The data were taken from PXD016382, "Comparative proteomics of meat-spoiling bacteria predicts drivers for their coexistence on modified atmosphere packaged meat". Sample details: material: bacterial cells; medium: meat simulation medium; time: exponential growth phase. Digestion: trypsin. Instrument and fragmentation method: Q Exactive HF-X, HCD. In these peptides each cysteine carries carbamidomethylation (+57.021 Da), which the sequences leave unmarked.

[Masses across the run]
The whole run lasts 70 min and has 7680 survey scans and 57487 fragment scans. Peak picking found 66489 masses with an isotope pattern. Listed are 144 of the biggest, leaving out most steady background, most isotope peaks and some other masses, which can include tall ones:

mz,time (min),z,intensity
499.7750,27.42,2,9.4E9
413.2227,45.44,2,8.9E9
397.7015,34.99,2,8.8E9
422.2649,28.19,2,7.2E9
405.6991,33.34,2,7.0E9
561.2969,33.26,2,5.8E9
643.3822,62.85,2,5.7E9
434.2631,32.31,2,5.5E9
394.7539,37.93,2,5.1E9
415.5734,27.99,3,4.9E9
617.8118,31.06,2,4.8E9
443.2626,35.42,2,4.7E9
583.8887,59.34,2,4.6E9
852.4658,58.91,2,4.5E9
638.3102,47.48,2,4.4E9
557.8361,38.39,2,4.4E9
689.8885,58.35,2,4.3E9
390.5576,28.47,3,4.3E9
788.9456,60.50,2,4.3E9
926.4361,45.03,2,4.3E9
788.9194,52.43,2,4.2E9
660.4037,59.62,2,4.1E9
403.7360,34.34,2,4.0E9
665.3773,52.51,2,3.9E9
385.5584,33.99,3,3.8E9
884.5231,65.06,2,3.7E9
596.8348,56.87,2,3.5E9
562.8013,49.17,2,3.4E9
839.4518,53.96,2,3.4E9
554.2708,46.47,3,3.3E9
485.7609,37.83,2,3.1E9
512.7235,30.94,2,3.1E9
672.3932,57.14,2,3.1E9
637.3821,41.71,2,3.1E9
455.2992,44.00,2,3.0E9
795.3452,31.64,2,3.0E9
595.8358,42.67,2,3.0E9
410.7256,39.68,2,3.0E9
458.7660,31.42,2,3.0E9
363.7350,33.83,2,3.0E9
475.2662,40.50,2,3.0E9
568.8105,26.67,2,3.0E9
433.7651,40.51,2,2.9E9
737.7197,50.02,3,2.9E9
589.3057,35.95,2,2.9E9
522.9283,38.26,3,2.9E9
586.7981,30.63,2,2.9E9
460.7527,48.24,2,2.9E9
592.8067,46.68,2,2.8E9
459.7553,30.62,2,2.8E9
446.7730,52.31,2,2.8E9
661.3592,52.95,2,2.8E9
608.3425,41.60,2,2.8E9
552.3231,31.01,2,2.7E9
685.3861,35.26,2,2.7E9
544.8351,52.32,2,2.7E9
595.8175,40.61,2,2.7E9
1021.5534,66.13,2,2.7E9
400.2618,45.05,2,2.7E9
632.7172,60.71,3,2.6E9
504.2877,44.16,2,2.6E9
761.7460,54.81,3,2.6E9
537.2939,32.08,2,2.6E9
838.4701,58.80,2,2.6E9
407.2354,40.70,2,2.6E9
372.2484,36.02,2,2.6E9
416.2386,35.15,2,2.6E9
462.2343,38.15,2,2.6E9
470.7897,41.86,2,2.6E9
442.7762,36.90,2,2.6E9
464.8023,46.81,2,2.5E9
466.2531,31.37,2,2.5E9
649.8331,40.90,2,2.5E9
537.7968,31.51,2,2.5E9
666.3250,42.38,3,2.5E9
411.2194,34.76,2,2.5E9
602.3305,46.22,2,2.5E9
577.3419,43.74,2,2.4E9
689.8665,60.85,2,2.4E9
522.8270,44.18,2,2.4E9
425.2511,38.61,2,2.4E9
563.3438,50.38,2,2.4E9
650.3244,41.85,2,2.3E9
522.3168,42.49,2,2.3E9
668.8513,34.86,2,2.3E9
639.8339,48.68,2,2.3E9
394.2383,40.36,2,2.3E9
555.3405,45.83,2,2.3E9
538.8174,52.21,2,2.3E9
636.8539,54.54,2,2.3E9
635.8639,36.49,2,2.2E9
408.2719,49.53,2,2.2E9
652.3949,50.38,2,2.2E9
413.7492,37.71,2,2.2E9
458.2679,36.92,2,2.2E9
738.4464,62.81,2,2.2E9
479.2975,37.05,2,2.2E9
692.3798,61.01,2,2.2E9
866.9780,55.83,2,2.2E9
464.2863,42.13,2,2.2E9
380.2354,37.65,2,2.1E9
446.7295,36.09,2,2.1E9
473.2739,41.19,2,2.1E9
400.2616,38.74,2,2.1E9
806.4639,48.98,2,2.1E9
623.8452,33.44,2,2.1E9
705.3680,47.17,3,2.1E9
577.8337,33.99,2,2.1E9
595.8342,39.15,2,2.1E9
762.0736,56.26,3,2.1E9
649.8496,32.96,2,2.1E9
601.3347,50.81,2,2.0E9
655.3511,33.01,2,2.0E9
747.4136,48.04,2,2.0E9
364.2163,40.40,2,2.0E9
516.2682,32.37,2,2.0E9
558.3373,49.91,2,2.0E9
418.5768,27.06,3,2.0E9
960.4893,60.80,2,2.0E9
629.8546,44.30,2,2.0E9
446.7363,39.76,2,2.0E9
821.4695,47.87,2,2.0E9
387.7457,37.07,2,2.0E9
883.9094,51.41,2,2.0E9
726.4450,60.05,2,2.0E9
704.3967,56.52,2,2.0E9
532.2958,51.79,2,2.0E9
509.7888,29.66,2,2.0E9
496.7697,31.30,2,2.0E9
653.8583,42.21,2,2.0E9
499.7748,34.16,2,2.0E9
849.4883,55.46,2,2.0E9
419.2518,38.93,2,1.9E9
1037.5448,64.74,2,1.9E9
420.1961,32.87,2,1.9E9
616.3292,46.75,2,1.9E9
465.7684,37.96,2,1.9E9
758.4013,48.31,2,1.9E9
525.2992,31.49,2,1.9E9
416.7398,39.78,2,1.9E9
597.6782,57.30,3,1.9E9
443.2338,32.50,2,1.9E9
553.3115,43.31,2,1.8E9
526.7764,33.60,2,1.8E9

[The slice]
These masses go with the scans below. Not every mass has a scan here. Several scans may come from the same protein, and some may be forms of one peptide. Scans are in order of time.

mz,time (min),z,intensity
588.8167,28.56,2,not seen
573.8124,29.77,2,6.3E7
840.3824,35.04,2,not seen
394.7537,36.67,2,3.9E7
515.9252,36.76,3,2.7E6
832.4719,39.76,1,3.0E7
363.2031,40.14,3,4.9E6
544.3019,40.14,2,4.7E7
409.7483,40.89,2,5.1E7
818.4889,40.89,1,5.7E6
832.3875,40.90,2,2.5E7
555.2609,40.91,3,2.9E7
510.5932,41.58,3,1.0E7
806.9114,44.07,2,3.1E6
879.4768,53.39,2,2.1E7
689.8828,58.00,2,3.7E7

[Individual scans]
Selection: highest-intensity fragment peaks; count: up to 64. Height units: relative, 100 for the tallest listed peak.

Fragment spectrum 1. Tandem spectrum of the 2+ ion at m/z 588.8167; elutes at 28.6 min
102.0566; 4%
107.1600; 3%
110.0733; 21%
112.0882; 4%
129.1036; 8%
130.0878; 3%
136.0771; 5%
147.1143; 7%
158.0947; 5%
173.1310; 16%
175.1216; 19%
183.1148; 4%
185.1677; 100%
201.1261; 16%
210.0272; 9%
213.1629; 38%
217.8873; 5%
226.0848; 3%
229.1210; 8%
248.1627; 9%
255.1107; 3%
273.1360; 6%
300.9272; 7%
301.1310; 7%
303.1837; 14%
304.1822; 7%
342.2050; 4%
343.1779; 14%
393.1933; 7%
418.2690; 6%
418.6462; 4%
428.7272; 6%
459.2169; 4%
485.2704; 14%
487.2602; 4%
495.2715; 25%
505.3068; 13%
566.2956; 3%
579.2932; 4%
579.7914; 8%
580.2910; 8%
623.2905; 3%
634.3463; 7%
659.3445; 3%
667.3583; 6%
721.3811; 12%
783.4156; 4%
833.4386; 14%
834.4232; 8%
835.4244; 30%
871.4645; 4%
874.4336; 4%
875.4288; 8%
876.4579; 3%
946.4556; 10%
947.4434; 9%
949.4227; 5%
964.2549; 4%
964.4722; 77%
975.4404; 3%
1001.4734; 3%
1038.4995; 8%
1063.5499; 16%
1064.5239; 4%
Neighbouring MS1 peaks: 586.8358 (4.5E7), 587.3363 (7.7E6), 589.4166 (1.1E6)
Interpretation: IVENSESGITK
Match confidence: 99%
Source protein: Glycosyl transferase family 1 domain-containing protein (CNY62_04685, A0A1D2LXV5)
Labelled peaks: 147.1143 is y1, 248.1627 is y2, 418.2690 is y4, 505.3068 is y5, 634.3463 is y6, 721.3811 is y7, 835.4244 is y8, 964.4722 is y9, 1063.5499 is y10, 213.1629 is b2, 342.2050 is b3, 129.1036 is y1-H2O, 130.0878 is y1-NH3, 946.4556 is y9-H2O, 947.4434 is y9-NH3, 185.1677 is a2, 201.1261 is VE-CO internal, 229.1210 is VE internal, 102.0566 is immonium E

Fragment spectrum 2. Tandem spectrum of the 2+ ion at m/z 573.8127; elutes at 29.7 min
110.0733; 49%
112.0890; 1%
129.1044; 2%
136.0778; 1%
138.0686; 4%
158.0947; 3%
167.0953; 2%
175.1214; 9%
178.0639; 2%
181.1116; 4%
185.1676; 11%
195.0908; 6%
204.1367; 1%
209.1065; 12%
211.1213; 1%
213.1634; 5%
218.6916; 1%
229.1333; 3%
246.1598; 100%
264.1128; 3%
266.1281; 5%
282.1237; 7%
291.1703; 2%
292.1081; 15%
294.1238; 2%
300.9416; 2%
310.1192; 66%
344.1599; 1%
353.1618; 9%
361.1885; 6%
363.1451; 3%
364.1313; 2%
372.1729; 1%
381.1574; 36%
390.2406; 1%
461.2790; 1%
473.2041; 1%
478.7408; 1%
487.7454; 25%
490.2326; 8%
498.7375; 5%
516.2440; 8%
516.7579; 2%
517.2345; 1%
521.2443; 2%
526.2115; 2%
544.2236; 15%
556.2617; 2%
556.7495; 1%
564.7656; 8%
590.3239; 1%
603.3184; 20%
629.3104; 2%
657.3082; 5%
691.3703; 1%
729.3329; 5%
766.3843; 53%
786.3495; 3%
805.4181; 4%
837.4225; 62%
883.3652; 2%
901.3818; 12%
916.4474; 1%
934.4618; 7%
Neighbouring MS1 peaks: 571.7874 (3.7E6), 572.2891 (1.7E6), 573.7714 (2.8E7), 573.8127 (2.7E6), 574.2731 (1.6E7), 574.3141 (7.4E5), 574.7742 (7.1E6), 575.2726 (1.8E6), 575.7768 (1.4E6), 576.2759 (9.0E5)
Interpretation: VLENTEAVSGK
Match confidence: 90%
Source protein: DNA polymerase I (polA, A0A1D2LXK9)
Labelled peaks: 204.1367 is y2, 291.1703 is y3, 390.2406 is y4, 461.2790 is y5, 590.3239 is y6, 691.3703 is y7, 805.4181 is y8, 934.4618 is y9, 213.1634 is b2, 129.1044 is y1-H2O, 916.4474 is y9-H2O, 185.1676 is a2
Likely co-fragmented peptide: DGHAYIEDAR, charge 2, m/z 573.77; its peaks: 175.1214 is y1, 246.1598 is y2, 310.1192 is b3, 361.1885 is y3, 381.1574 is b4, 490.2326 is y4, 544.2236 is b5, 603.3184 is y5, 657.3082 is b6, 766.3843 is y6, 786.3495 is b7, 837.4225 is y7, 901.3818 is b8

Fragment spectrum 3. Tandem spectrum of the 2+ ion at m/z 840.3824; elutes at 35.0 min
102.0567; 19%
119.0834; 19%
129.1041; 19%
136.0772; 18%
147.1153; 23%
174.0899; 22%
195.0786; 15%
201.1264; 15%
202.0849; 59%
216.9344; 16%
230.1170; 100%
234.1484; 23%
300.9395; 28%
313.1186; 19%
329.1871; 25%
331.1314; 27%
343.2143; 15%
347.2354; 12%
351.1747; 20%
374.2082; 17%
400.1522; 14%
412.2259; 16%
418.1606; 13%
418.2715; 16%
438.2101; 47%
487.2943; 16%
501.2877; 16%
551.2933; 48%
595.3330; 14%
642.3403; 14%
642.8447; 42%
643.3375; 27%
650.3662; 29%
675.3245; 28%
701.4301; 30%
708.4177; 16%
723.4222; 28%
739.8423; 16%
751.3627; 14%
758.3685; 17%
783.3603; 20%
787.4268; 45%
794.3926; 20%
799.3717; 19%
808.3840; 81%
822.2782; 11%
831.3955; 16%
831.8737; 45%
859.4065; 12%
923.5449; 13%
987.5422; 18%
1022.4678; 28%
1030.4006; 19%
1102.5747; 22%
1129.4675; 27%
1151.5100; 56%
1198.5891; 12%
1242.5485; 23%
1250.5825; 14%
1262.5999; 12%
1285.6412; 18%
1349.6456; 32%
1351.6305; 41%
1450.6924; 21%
Interpretation: NSESCDSIHVLSGM(+15.99)K
Match confidence: 99%
Source protein: Glycosyl transferase family 1 domain-containing protein (CNY62_04685, A0A1D2LXV5)
Labelled peaks: 147.1153 is y1, 351.1747 is y3, 438.2101 is y4, 551.2933 is y5, 650.3662 is y6, 787.4268 is y7, 987.5422 is y9, 1102.5747 is y10, 1262.5999 is y11, 1349.6456 is y12, 675.3245 is y12^2, 739.8423 is y13^2, 783.3603 is y14^2, 202.0849 is b2, 331.1314 is b3, 418.1606 is b4, 1030.4006 is b9, 1129.4675 is b10, 1242.5485 is b11, 129.1041 is y1-H2O, 374.2082 is y4-CH4SO, 487.2943 is y5-CH4SO, 723.4222 is y7-CH4SO, 923.5449 is y9-CH4SO, 1285.6412 is y12-CH4SO, 751.3627 is y14-CH4SO^2, 313.1186 is b3-H2O, 400.1522 is b4-H2O, 174.0899 is a2, 808.3840 is precursor-CH4SO^2, 831.8737 is precursor-NH3^2, 102.0567 is immonium E
Likely co-fragmented peptide: TQVTVEYNEDGTPAR, charge 2, m/z 840.41; its peaks: 230.1170 is b2, 329.1871 is b3, 343.2143 is y3, 501.2877 is y5, 859.4065 is y8, 1022.4678 is y9, 1151.5100 is y10, 1250.5825 is y11, 1351.6305 is y12, 1450.6924 is y13

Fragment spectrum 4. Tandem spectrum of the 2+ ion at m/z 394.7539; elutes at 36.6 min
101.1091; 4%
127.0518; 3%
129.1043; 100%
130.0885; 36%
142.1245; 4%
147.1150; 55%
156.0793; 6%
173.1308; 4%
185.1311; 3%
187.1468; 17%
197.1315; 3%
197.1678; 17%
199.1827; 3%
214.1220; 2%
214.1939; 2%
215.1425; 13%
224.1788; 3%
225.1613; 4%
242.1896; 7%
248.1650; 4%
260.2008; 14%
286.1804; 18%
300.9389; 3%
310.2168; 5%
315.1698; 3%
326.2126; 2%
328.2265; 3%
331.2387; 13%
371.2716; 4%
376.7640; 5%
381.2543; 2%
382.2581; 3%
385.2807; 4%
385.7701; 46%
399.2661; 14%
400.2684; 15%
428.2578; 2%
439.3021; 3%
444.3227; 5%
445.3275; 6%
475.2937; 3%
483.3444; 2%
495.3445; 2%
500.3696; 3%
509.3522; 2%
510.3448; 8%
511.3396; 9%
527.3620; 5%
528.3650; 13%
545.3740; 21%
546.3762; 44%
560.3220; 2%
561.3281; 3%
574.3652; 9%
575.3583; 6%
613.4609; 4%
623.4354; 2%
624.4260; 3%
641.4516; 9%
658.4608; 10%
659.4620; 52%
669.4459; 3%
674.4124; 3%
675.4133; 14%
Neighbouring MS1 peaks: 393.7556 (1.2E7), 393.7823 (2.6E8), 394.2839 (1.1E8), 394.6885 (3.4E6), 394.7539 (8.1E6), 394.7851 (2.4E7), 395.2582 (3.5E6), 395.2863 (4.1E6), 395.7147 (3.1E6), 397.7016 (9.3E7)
Interpretation: ITVNITK
Match confidence: 90%
Source protein: DNA polymerase I (polA, A0A1D2LXK9)
Labelled peaks: 147.1150 is y1, 248.1650 is y2, 475.2937 is y4, 574.3652 is y5, 675.4133 is y6, 215.1425 is b2, 428.2578 is b4, 129.1043 is y1-H2O, 130.0885 is y1-NH3, 197.1315 is b2-H2O, 187.1468 is a2, 315.1698 is TVN internal, 101.1091 is immonium K

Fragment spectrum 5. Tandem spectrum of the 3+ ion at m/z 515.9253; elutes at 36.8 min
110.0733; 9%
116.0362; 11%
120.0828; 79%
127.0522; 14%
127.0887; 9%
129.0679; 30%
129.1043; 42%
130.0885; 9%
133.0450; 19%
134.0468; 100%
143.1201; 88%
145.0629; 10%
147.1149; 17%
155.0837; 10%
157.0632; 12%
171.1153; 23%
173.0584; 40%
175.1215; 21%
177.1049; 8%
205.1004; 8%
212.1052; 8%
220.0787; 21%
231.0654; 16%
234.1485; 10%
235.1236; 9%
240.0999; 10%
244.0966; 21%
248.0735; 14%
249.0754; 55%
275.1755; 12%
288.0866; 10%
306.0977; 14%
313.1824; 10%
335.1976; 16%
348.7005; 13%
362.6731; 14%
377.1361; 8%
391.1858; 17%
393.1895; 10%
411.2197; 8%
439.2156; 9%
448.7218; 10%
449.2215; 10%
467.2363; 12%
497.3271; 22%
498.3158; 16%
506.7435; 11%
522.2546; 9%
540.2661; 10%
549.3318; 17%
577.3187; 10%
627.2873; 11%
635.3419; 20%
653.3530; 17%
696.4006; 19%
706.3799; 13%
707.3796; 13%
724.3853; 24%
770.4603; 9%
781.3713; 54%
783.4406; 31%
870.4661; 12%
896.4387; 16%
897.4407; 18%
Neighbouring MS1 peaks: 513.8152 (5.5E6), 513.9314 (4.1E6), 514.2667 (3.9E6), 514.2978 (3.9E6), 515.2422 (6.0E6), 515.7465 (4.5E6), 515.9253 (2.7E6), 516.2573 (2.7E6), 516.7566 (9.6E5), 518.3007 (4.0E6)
Interpretation: EQPTHVM(+15.99)VAFDAGK
Match confidence: 60%
Not ruled out: none of these 40%
Source protein: DNA polymerase I (polA, A0A1D2LXK9), if the peptide is right
Labelled peaks: 147.1149 is y1, 275.1755 is y3, 707.3796 is y7, 130.0885 is y1-NH3, 240.0999 is b2-H2O, 627.2873 is b11-H2O^2, 110.0733 is immonium H, 120.0828 is immonium F

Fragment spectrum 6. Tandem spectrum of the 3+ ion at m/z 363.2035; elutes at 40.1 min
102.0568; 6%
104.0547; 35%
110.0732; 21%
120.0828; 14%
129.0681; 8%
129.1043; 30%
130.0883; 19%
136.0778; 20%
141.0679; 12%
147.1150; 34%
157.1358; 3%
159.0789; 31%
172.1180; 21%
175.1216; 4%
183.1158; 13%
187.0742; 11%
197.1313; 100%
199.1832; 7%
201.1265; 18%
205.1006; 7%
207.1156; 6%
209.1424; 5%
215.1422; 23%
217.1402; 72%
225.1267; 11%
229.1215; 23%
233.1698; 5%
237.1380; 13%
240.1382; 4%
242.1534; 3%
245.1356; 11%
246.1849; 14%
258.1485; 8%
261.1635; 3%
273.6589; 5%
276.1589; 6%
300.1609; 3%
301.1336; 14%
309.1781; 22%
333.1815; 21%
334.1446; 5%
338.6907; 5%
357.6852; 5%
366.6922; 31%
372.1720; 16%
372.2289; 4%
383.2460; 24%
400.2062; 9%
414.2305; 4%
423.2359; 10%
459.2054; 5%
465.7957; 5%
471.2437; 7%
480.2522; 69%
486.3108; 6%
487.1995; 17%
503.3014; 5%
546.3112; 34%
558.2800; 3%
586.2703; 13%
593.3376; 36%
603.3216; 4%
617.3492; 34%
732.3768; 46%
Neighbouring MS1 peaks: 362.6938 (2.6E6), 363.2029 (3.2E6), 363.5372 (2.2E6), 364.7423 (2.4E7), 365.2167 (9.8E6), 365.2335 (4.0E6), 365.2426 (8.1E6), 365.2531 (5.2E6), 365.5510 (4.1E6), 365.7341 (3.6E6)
Interpretation: ELLDAYHVK
Match confidence: 99%
Source protein: DNA polymerase I (polA, A0A1D2LXK9)
Labelled peaks: 147.1150 is y1, 246.1849 is y2, 383.2460 is y3, 546.3112 is y4, 273.6589 is y4^2, 617.3492 is y5, 309.1781 is y5^2, 732.3768 is y6, 366.6922 is y6^2, 423.2359 is y7^2, 129.1043 is y1-H2O, 130.0883 is y1-NH3, 357.6852 is y6-H2O^2, 414.2305 is y7-H2O^2, 225.1267 is b2-H2O, 102.0568 is a1, 215.1422 is a2, 300.1609 is LDA internal, 372.1720 is AYH internal, 400.2062 is YHV internal, 471.2437 is AYHV internal, 487.1995 is DAYH internal, 110.0732 is immonium H, 136.0778 is immonium Y

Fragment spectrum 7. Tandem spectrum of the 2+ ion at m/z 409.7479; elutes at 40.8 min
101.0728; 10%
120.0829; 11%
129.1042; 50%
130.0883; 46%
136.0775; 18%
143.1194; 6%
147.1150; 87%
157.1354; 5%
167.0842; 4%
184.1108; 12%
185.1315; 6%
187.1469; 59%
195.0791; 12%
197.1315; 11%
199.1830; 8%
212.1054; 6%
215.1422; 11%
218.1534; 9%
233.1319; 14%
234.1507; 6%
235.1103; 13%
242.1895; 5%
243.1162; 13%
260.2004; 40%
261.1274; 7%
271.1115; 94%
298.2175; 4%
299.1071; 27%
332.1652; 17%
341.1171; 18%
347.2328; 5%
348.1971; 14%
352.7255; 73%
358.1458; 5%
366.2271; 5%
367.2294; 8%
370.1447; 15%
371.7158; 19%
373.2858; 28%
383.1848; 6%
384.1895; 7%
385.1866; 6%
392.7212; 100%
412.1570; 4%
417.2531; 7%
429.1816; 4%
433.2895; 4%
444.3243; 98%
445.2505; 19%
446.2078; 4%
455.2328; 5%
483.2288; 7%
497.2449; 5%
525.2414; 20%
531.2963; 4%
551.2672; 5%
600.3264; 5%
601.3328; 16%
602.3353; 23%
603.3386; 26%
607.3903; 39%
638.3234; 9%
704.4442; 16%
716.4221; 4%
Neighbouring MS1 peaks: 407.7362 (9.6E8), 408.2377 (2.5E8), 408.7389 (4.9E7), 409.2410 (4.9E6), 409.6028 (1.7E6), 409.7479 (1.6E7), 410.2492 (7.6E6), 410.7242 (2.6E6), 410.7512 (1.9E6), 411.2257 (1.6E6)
Interpretation: NPYALIK
Match confidence: 99%
Source protein: Glycosyl transferase family 1 domain-containing protein (CNY62_04685, A0A1D2LXV5)
Labelled peaks: 147.1150 is y1, 260.2004 is y2, 373.2858 is y3, 444.3243 is y4, 607.3903 is y5, 704.4442 is y6, 352.7255 is y6^2, 212.1054 is b2, 446.2078 is b4, 129.1042 is y1-H2O, 130.0883 is y1-NH3, 242.1895 is y2-H2O, 195.0791 is b2-NH3, 358.1458 is b3-NH3, 429.1816 is b4-NH3, 184.1108 is a2, 298.2175 is ALI internal, 332.1652 is PYA internal, 348.1971 is YAL internal, 445.2505 is PYAL internal, 136.0775 is immonium Y

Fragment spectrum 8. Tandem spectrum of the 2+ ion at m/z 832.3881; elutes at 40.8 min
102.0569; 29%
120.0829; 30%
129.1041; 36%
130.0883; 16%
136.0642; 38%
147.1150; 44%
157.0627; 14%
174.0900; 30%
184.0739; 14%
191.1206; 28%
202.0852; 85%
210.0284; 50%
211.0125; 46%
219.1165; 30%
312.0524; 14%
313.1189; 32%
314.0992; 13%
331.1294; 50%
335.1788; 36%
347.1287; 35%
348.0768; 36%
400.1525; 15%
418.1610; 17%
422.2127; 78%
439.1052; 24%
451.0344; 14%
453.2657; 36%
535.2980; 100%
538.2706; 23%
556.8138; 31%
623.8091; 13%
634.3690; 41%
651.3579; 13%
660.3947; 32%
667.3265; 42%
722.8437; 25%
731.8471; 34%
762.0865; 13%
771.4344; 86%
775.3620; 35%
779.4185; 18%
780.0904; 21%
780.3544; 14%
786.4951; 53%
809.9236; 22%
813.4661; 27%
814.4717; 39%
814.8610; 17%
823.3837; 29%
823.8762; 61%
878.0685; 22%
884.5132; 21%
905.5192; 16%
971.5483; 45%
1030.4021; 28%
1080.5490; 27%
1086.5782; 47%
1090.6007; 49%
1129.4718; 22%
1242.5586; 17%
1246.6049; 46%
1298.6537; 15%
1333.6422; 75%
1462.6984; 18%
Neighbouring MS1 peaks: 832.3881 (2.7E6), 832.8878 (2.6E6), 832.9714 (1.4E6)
Relative to scan 3, this peptide measures about 15.99 Da lighter. Recurring here: scan 3's b2, b3, b4, b9, b10, b11 and y1. Moved by the same mass: that scan's y3 to 335.1788, y4 to 422.2127, y5 to 535.2980, y6 to 634.3690, y7 to 771.4344.
Interpretation: NSESCDSIHVLSGMK
Match confidence: 99%
Source protein: Glycosyl transferase family 1 domain-containing protein (CNY62_04685, A0A1D2LXV5)
Labelled peaks: 147.1150 is y1, 335.1788 is y3, 422.2127 is y4, 535.2980 is y5, 634.3690 is y6, 771.4344 is y7, 884.5132 is y8, 971.5483 is y9, 1086.5782 is y10, 1246.6049 is y11, 623.8091 is y11^2, 1333.6422 is y12, 667.3265 is y12^2, 1462.6984 is y13, 731.8471 is y13^2, 775.3620 is y14^2, 202.0852 is b2, 331.1294 is b3, 418.1610 is b4, 1030.4021 is b9, 1129.4718 is b10, 1242.5586 is b11, 129.1041 is y1-H2O, 130.0883 is y1-NH3, 722.8437 is y13-H2O^2, 184.0739 is b2-H2O, 313.1189 is b3-H2O, 314.0992 is b3-NH3, 400.1525 is b4-H2O, 174.0900 is a2, 823.3837 is precursor-H2O^2, 823.8762 is precursor-NH3^2, 102.0569 is immonium E

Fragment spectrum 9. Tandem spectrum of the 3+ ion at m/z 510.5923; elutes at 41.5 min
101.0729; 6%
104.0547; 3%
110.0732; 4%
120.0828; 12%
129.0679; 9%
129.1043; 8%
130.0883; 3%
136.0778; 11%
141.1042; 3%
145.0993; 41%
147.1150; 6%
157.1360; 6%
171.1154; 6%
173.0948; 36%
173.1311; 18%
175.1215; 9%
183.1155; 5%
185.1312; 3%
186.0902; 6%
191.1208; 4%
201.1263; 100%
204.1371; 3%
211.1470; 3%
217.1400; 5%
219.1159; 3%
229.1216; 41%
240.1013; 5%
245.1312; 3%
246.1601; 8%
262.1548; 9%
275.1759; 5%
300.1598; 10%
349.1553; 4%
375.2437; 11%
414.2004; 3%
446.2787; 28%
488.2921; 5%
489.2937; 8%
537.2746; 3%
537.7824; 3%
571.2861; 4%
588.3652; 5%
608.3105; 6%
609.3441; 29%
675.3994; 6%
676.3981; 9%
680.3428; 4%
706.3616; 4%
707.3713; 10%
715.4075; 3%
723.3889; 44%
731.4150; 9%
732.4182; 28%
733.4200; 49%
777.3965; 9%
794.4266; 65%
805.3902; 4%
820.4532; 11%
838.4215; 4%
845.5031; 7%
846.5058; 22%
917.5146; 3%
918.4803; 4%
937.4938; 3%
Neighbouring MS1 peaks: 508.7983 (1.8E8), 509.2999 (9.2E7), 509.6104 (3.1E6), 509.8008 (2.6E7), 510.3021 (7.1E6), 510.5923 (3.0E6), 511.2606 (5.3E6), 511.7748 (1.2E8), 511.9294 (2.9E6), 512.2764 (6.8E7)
Interpretation: EQPTHVMVAFDAGK
Match confidence: 90%
Source protein: DNA polymerase I (polA, A0A1D2LXK9)
Labelled peaks: 147.1150 is y1, 204.1371 is y2, 275.1759 is y3, 537.2746 is y5, 608.3105 is y6, 707.3713 is y7, 838.4215 is y8, 937.4938 is y9, 537.7824 is y10^2, 129.1043 is y1-H2O, 130.0883 is y1-NH3, 240.1013 is b2-H2O, 805.3902 is b7-H2O, 101.0729 is immonium Q, 104.0547 is immonium M, 110.0732 is immonium H, 120.0828 is immonium F

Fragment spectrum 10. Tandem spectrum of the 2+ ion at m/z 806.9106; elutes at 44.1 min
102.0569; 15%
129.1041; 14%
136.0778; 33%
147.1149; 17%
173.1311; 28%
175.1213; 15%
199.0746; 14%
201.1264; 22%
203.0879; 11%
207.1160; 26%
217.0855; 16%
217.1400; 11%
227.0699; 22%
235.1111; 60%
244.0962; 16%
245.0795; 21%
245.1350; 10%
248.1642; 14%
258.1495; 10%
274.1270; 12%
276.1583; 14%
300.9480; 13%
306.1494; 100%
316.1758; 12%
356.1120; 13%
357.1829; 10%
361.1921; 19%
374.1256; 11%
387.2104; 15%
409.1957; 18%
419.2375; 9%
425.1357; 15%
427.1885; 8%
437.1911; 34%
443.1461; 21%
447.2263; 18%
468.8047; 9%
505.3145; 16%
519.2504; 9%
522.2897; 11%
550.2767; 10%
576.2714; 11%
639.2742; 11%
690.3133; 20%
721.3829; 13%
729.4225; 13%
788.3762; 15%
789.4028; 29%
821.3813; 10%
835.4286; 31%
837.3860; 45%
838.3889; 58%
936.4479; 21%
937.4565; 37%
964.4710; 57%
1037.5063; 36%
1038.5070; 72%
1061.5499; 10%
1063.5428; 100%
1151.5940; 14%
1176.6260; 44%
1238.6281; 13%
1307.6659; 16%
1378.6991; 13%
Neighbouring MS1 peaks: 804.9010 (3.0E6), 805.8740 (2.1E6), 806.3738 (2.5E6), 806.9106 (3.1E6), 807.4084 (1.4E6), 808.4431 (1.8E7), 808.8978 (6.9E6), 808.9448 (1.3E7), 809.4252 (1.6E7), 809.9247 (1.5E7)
Compared with scan 1, the neutral mass is about 436.19 Da heavier. Shared peaks include scan 1's y1, y2, y7, y8, y9 and y10.
Interpretation: YAAMIVENSESGITK
Match confidence: 99%
Source protein: Glycosyl transferase family 1 domain-containing protein (CNY62_04685, A0A1D2LXV5)
Labelled peaks: 147.1149 is y1, 248.1642 is y2, 721.3829 is y7, 361.1921 is y7^2, 835.4286 is y8, 964.4710 is y9, 1063.5428 is y10, 1176.6260 is y11, 1307.6659 is y12, 1378.6991 is y13, 235.1111 is b2, 306.1494 is b3, 437.1911 is b4, 550.2767 is b5, 129.1041 is y1-H2O, 207.1160 is a2, 409.1957 is a4, 199.0746 is SE-H2O internal, 203.0879 is AM internal, 217.0855 is SE internal, 217.1400 is MI-CO internal, 244.0962 is EN internal, 245.1350 is MI internal, 258.1495 is SGI internal, 274.1270 is AAM internal, 316.1758 is AMI internal, 387.2104 is AAMI internal, 102.0569 is immonium E, 136.0778 is immonium Y
Likely co-fragmented peptide: EDESLTVFNEGNEK, charge 2, m/z 805.87; its peaks: 245.0795 is b2, 276.1583 is y2, 374.1256 is b3, 447.2263 is y4, 576.2714 is y5, 690.3133 is y6, 837.3860 is y7, 1037.5063 is y9

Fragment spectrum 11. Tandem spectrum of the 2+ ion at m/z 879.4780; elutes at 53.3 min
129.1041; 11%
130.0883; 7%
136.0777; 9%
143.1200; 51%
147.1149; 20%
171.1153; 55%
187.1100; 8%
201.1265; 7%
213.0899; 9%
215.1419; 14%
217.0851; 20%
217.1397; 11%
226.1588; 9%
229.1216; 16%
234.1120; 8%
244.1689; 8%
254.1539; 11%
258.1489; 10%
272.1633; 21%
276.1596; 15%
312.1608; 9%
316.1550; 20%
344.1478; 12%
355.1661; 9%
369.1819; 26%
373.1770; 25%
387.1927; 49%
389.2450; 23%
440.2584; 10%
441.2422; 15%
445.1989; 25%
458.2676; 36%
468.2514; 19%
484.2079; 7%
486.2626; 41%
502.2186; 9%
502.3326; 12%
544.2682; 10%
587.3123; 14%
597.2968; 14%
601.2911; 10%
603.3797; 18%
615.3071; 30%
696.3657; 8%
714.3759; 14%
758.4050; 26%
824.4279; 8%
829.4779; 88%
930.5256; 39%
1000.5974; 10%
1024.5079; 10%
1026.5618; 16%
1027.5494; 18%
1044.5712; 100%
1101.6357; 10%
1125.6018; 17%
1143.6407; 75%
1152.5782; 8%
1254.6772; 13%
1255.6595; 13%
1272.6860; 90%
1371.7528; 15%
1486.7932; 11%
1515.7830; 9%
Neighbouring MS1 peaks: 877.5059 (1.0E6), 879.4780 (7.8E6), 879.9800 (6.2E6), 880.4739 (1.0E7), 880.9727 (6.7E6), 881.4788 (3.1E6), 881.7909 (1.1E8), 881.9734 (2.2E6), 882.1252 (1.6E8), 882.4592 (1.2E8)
Interpretation: GITDVEVNTPETLLEK
Match confidence: 99%
Source protein: DNA polymerase I (polA, A0A1D2LXK9)
Labelled peaks: 147.1149 is y1, 276.1596 is y2, 389.2450 is y3, 502.3326 is y4, 603.3797 is y5, 829.4779 is y7, 930.5256 is y8, 1044.5712 is y9, 1143.6407 is y10, 1272.6860 is y11, 1371.7528 is y12, 1486.7932 is y13, 171.1153 is b2, 272.1633 is b3, 387.1927 is b4, 486.2626 is b5, 615.3071 is b6, 714.3759 is b7, 129.1041 is y1-H2O, 130.0883 is y1-NH3, 258.1489 is y2-H2O, 1026.5618 is y9-H2O, 1027.5494 is y9-NH3, 1254.6772 is y11-H2O, 1255.6595 is y11-NH3, 254.1539 is b3-H2O, 369.1819 is b4-H2O, 468.2514 is b5-H2O, 597.2968 is b6-H2O, 696.3657 is b7-H2O, 143.1200 is a2, 244.1689 is a3, 458.2676 is a5, 587.3123 is a6, 201.1265 is VE-CO internal, 215.1419 is IT internal, 217.0851 is TD internal, 229.1216 is VE internal, 316.1550 is TDV internal, 344.1478 is DVE internal, 441.2422 is PETL internal, 445.1989 is TDVE internal

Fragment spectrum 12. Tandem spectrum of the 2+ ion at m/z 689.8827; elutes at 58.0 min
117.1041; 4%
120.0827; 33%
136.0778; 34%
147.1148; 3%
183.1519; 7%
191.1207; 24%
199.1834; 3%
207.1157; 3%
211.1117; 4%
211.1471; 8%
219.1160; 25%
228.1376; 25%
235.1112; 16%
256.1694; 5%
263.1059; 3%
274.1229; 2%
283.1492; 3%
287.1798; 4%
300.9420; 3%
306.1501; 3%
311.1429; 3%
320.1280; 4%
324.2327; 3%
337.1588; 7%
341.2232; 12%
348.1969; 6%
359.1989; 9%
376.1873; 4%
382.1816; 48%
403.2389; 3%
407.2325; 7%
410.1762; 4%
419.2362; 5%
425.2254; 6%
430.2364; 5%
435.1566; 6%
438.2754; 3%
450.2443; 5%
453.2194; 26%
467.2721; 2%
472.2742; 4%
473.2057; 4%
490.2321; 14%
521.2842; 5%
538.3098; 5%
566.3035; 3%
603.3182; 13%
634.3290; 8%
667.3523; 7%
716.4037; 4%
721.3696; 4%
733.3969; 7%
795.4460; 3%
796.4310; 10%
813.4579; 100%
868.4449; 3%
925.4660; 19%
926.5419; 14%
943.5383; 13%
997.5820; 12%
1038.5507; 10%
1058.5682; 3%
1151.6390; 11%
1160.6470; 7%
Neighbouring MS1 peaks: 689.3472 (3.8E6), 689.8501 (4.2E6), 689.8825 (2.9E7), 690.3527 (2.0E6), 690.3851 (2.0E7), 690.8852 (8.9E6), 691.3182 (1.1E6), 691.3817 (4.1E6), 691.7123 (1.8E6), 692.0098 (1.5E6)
Interpretation: AFYALPLLNNDK
Match confidence: 99%
Source protein: DNA polymerase I (polA, A0A1D2LXK9)
Labelled peaks: 147.1148 is y1, 376.1873 is y3, 490.2321 is y4, 603.3182 is y5, 716.4037 is y6, 813.4579 is y7, 407.2325 is y7^2, 926.5419 is y8, 997.5820 is y9, 1160.6470 is y10, 219.1160 is b2, 382.1816 is b3, 453.2194 is b4, 566.3035 is b5, 473.2057 is y4-NH3, 795.4460 is y7-H2O, 796.4310 is y7-NH3, 191.1207 is a2, 425.2254 is a4, 538.3098 is a5, 183.1519 is LP-CO internal, 207.1157 is YA-CO internal, 211.1471 is LP internal, 228.1376 is LN internal, 235.1112 is YA internal, 283.1492 is FY-CO internal, 311.1429 is FY internal, 324.2327 is LPL internal, 341.2232 is LLN internal, 348.1969 is YAL internal, 438.2754 is PLLN internal, 667.3523 is PLLNND internal, 120.0827 is immonium F, 136.0778 is immonium Y
Likely co-fragmented peptide: DGFDPIVGFAPDK, charge 2, m/z 689.35; its peaks: 320.1280 is b3, 359.1989 is y3, 430.2364 is y4, 435.1566 is b4, 634.3290 is y6, 733.3969 is y7, 943.5383 is y9, 1058.5682 is y10

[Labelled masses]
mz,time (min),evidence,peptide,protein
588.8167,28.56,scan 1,IVENSESGITK,Glycosyl transferase family 1 domain-containing protein (A0A1D2LXV5)
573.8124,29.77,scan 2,VLENTEAVSGK,polA
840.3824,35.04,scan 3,NSESCDSIHVLSGM(+15.99)K,Glycosyl transferase family 1 domain-containing protein (A0A1D2LXV5)
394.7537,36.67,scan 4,ITVNITK,polA
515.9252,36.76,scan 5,EQPTHVM(+15.99)VAFDAGK (uncertain),"polA, if the peptide is right"
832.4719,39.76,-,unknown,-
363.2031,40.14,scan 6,ELLDAYHVK,polA
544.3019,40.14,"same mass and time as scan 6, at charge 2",ELLDAYHVK,polA
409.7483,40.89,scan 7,NPYALIK,Glycosyl transferase family 1 domain-containing protein (A0A1D2LXV5)
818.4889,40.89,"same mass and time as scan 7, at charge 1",NPYALIK,Glycosyl transferase family 1 domain-containing protein (A0A1D2LXV5)
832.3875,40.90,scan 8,NSESCDSIHVLSGMK,Glycosyl transferase family 1 domain-containing protein (A0A1D2LXV5)
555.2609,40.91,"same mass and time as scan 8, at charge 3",NSESCDSIHVLSGMK,Glycosyl transferase family 1 domain-containing protein (A0A1D2LXV5)
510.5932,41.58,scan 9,EQPTHVMVAFDAGK,polA
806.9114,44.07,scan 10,YAAMIVENSESGITK,Glycosyl transferase family 1 domain-containing protein (A0A1D2LXV5)
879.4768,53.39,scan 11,GITDVEVNTPETLLEK,polA
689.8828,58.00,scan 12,AFYALPLLNNDK,polA

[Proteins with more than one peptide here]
- Scans 1, 3, 7, 8 and 10: 4 peptides of Glycosyl transferase family 1 domain-containing protein (CNY62_04685, A0A1D2LXV5). These scans cover residues 773-794 and 843-857 of its 891 residues.
- Scans 2, 4, 6, 9, 11 and 12: 6 peptides of DNA polymerase I (polA, A0A1D2LXK9). These scans cover residues 18-29, 50-63, 94-102, 147-153, 155-170 and 216-226 of its 879 residues. Scan 5 may belong here too.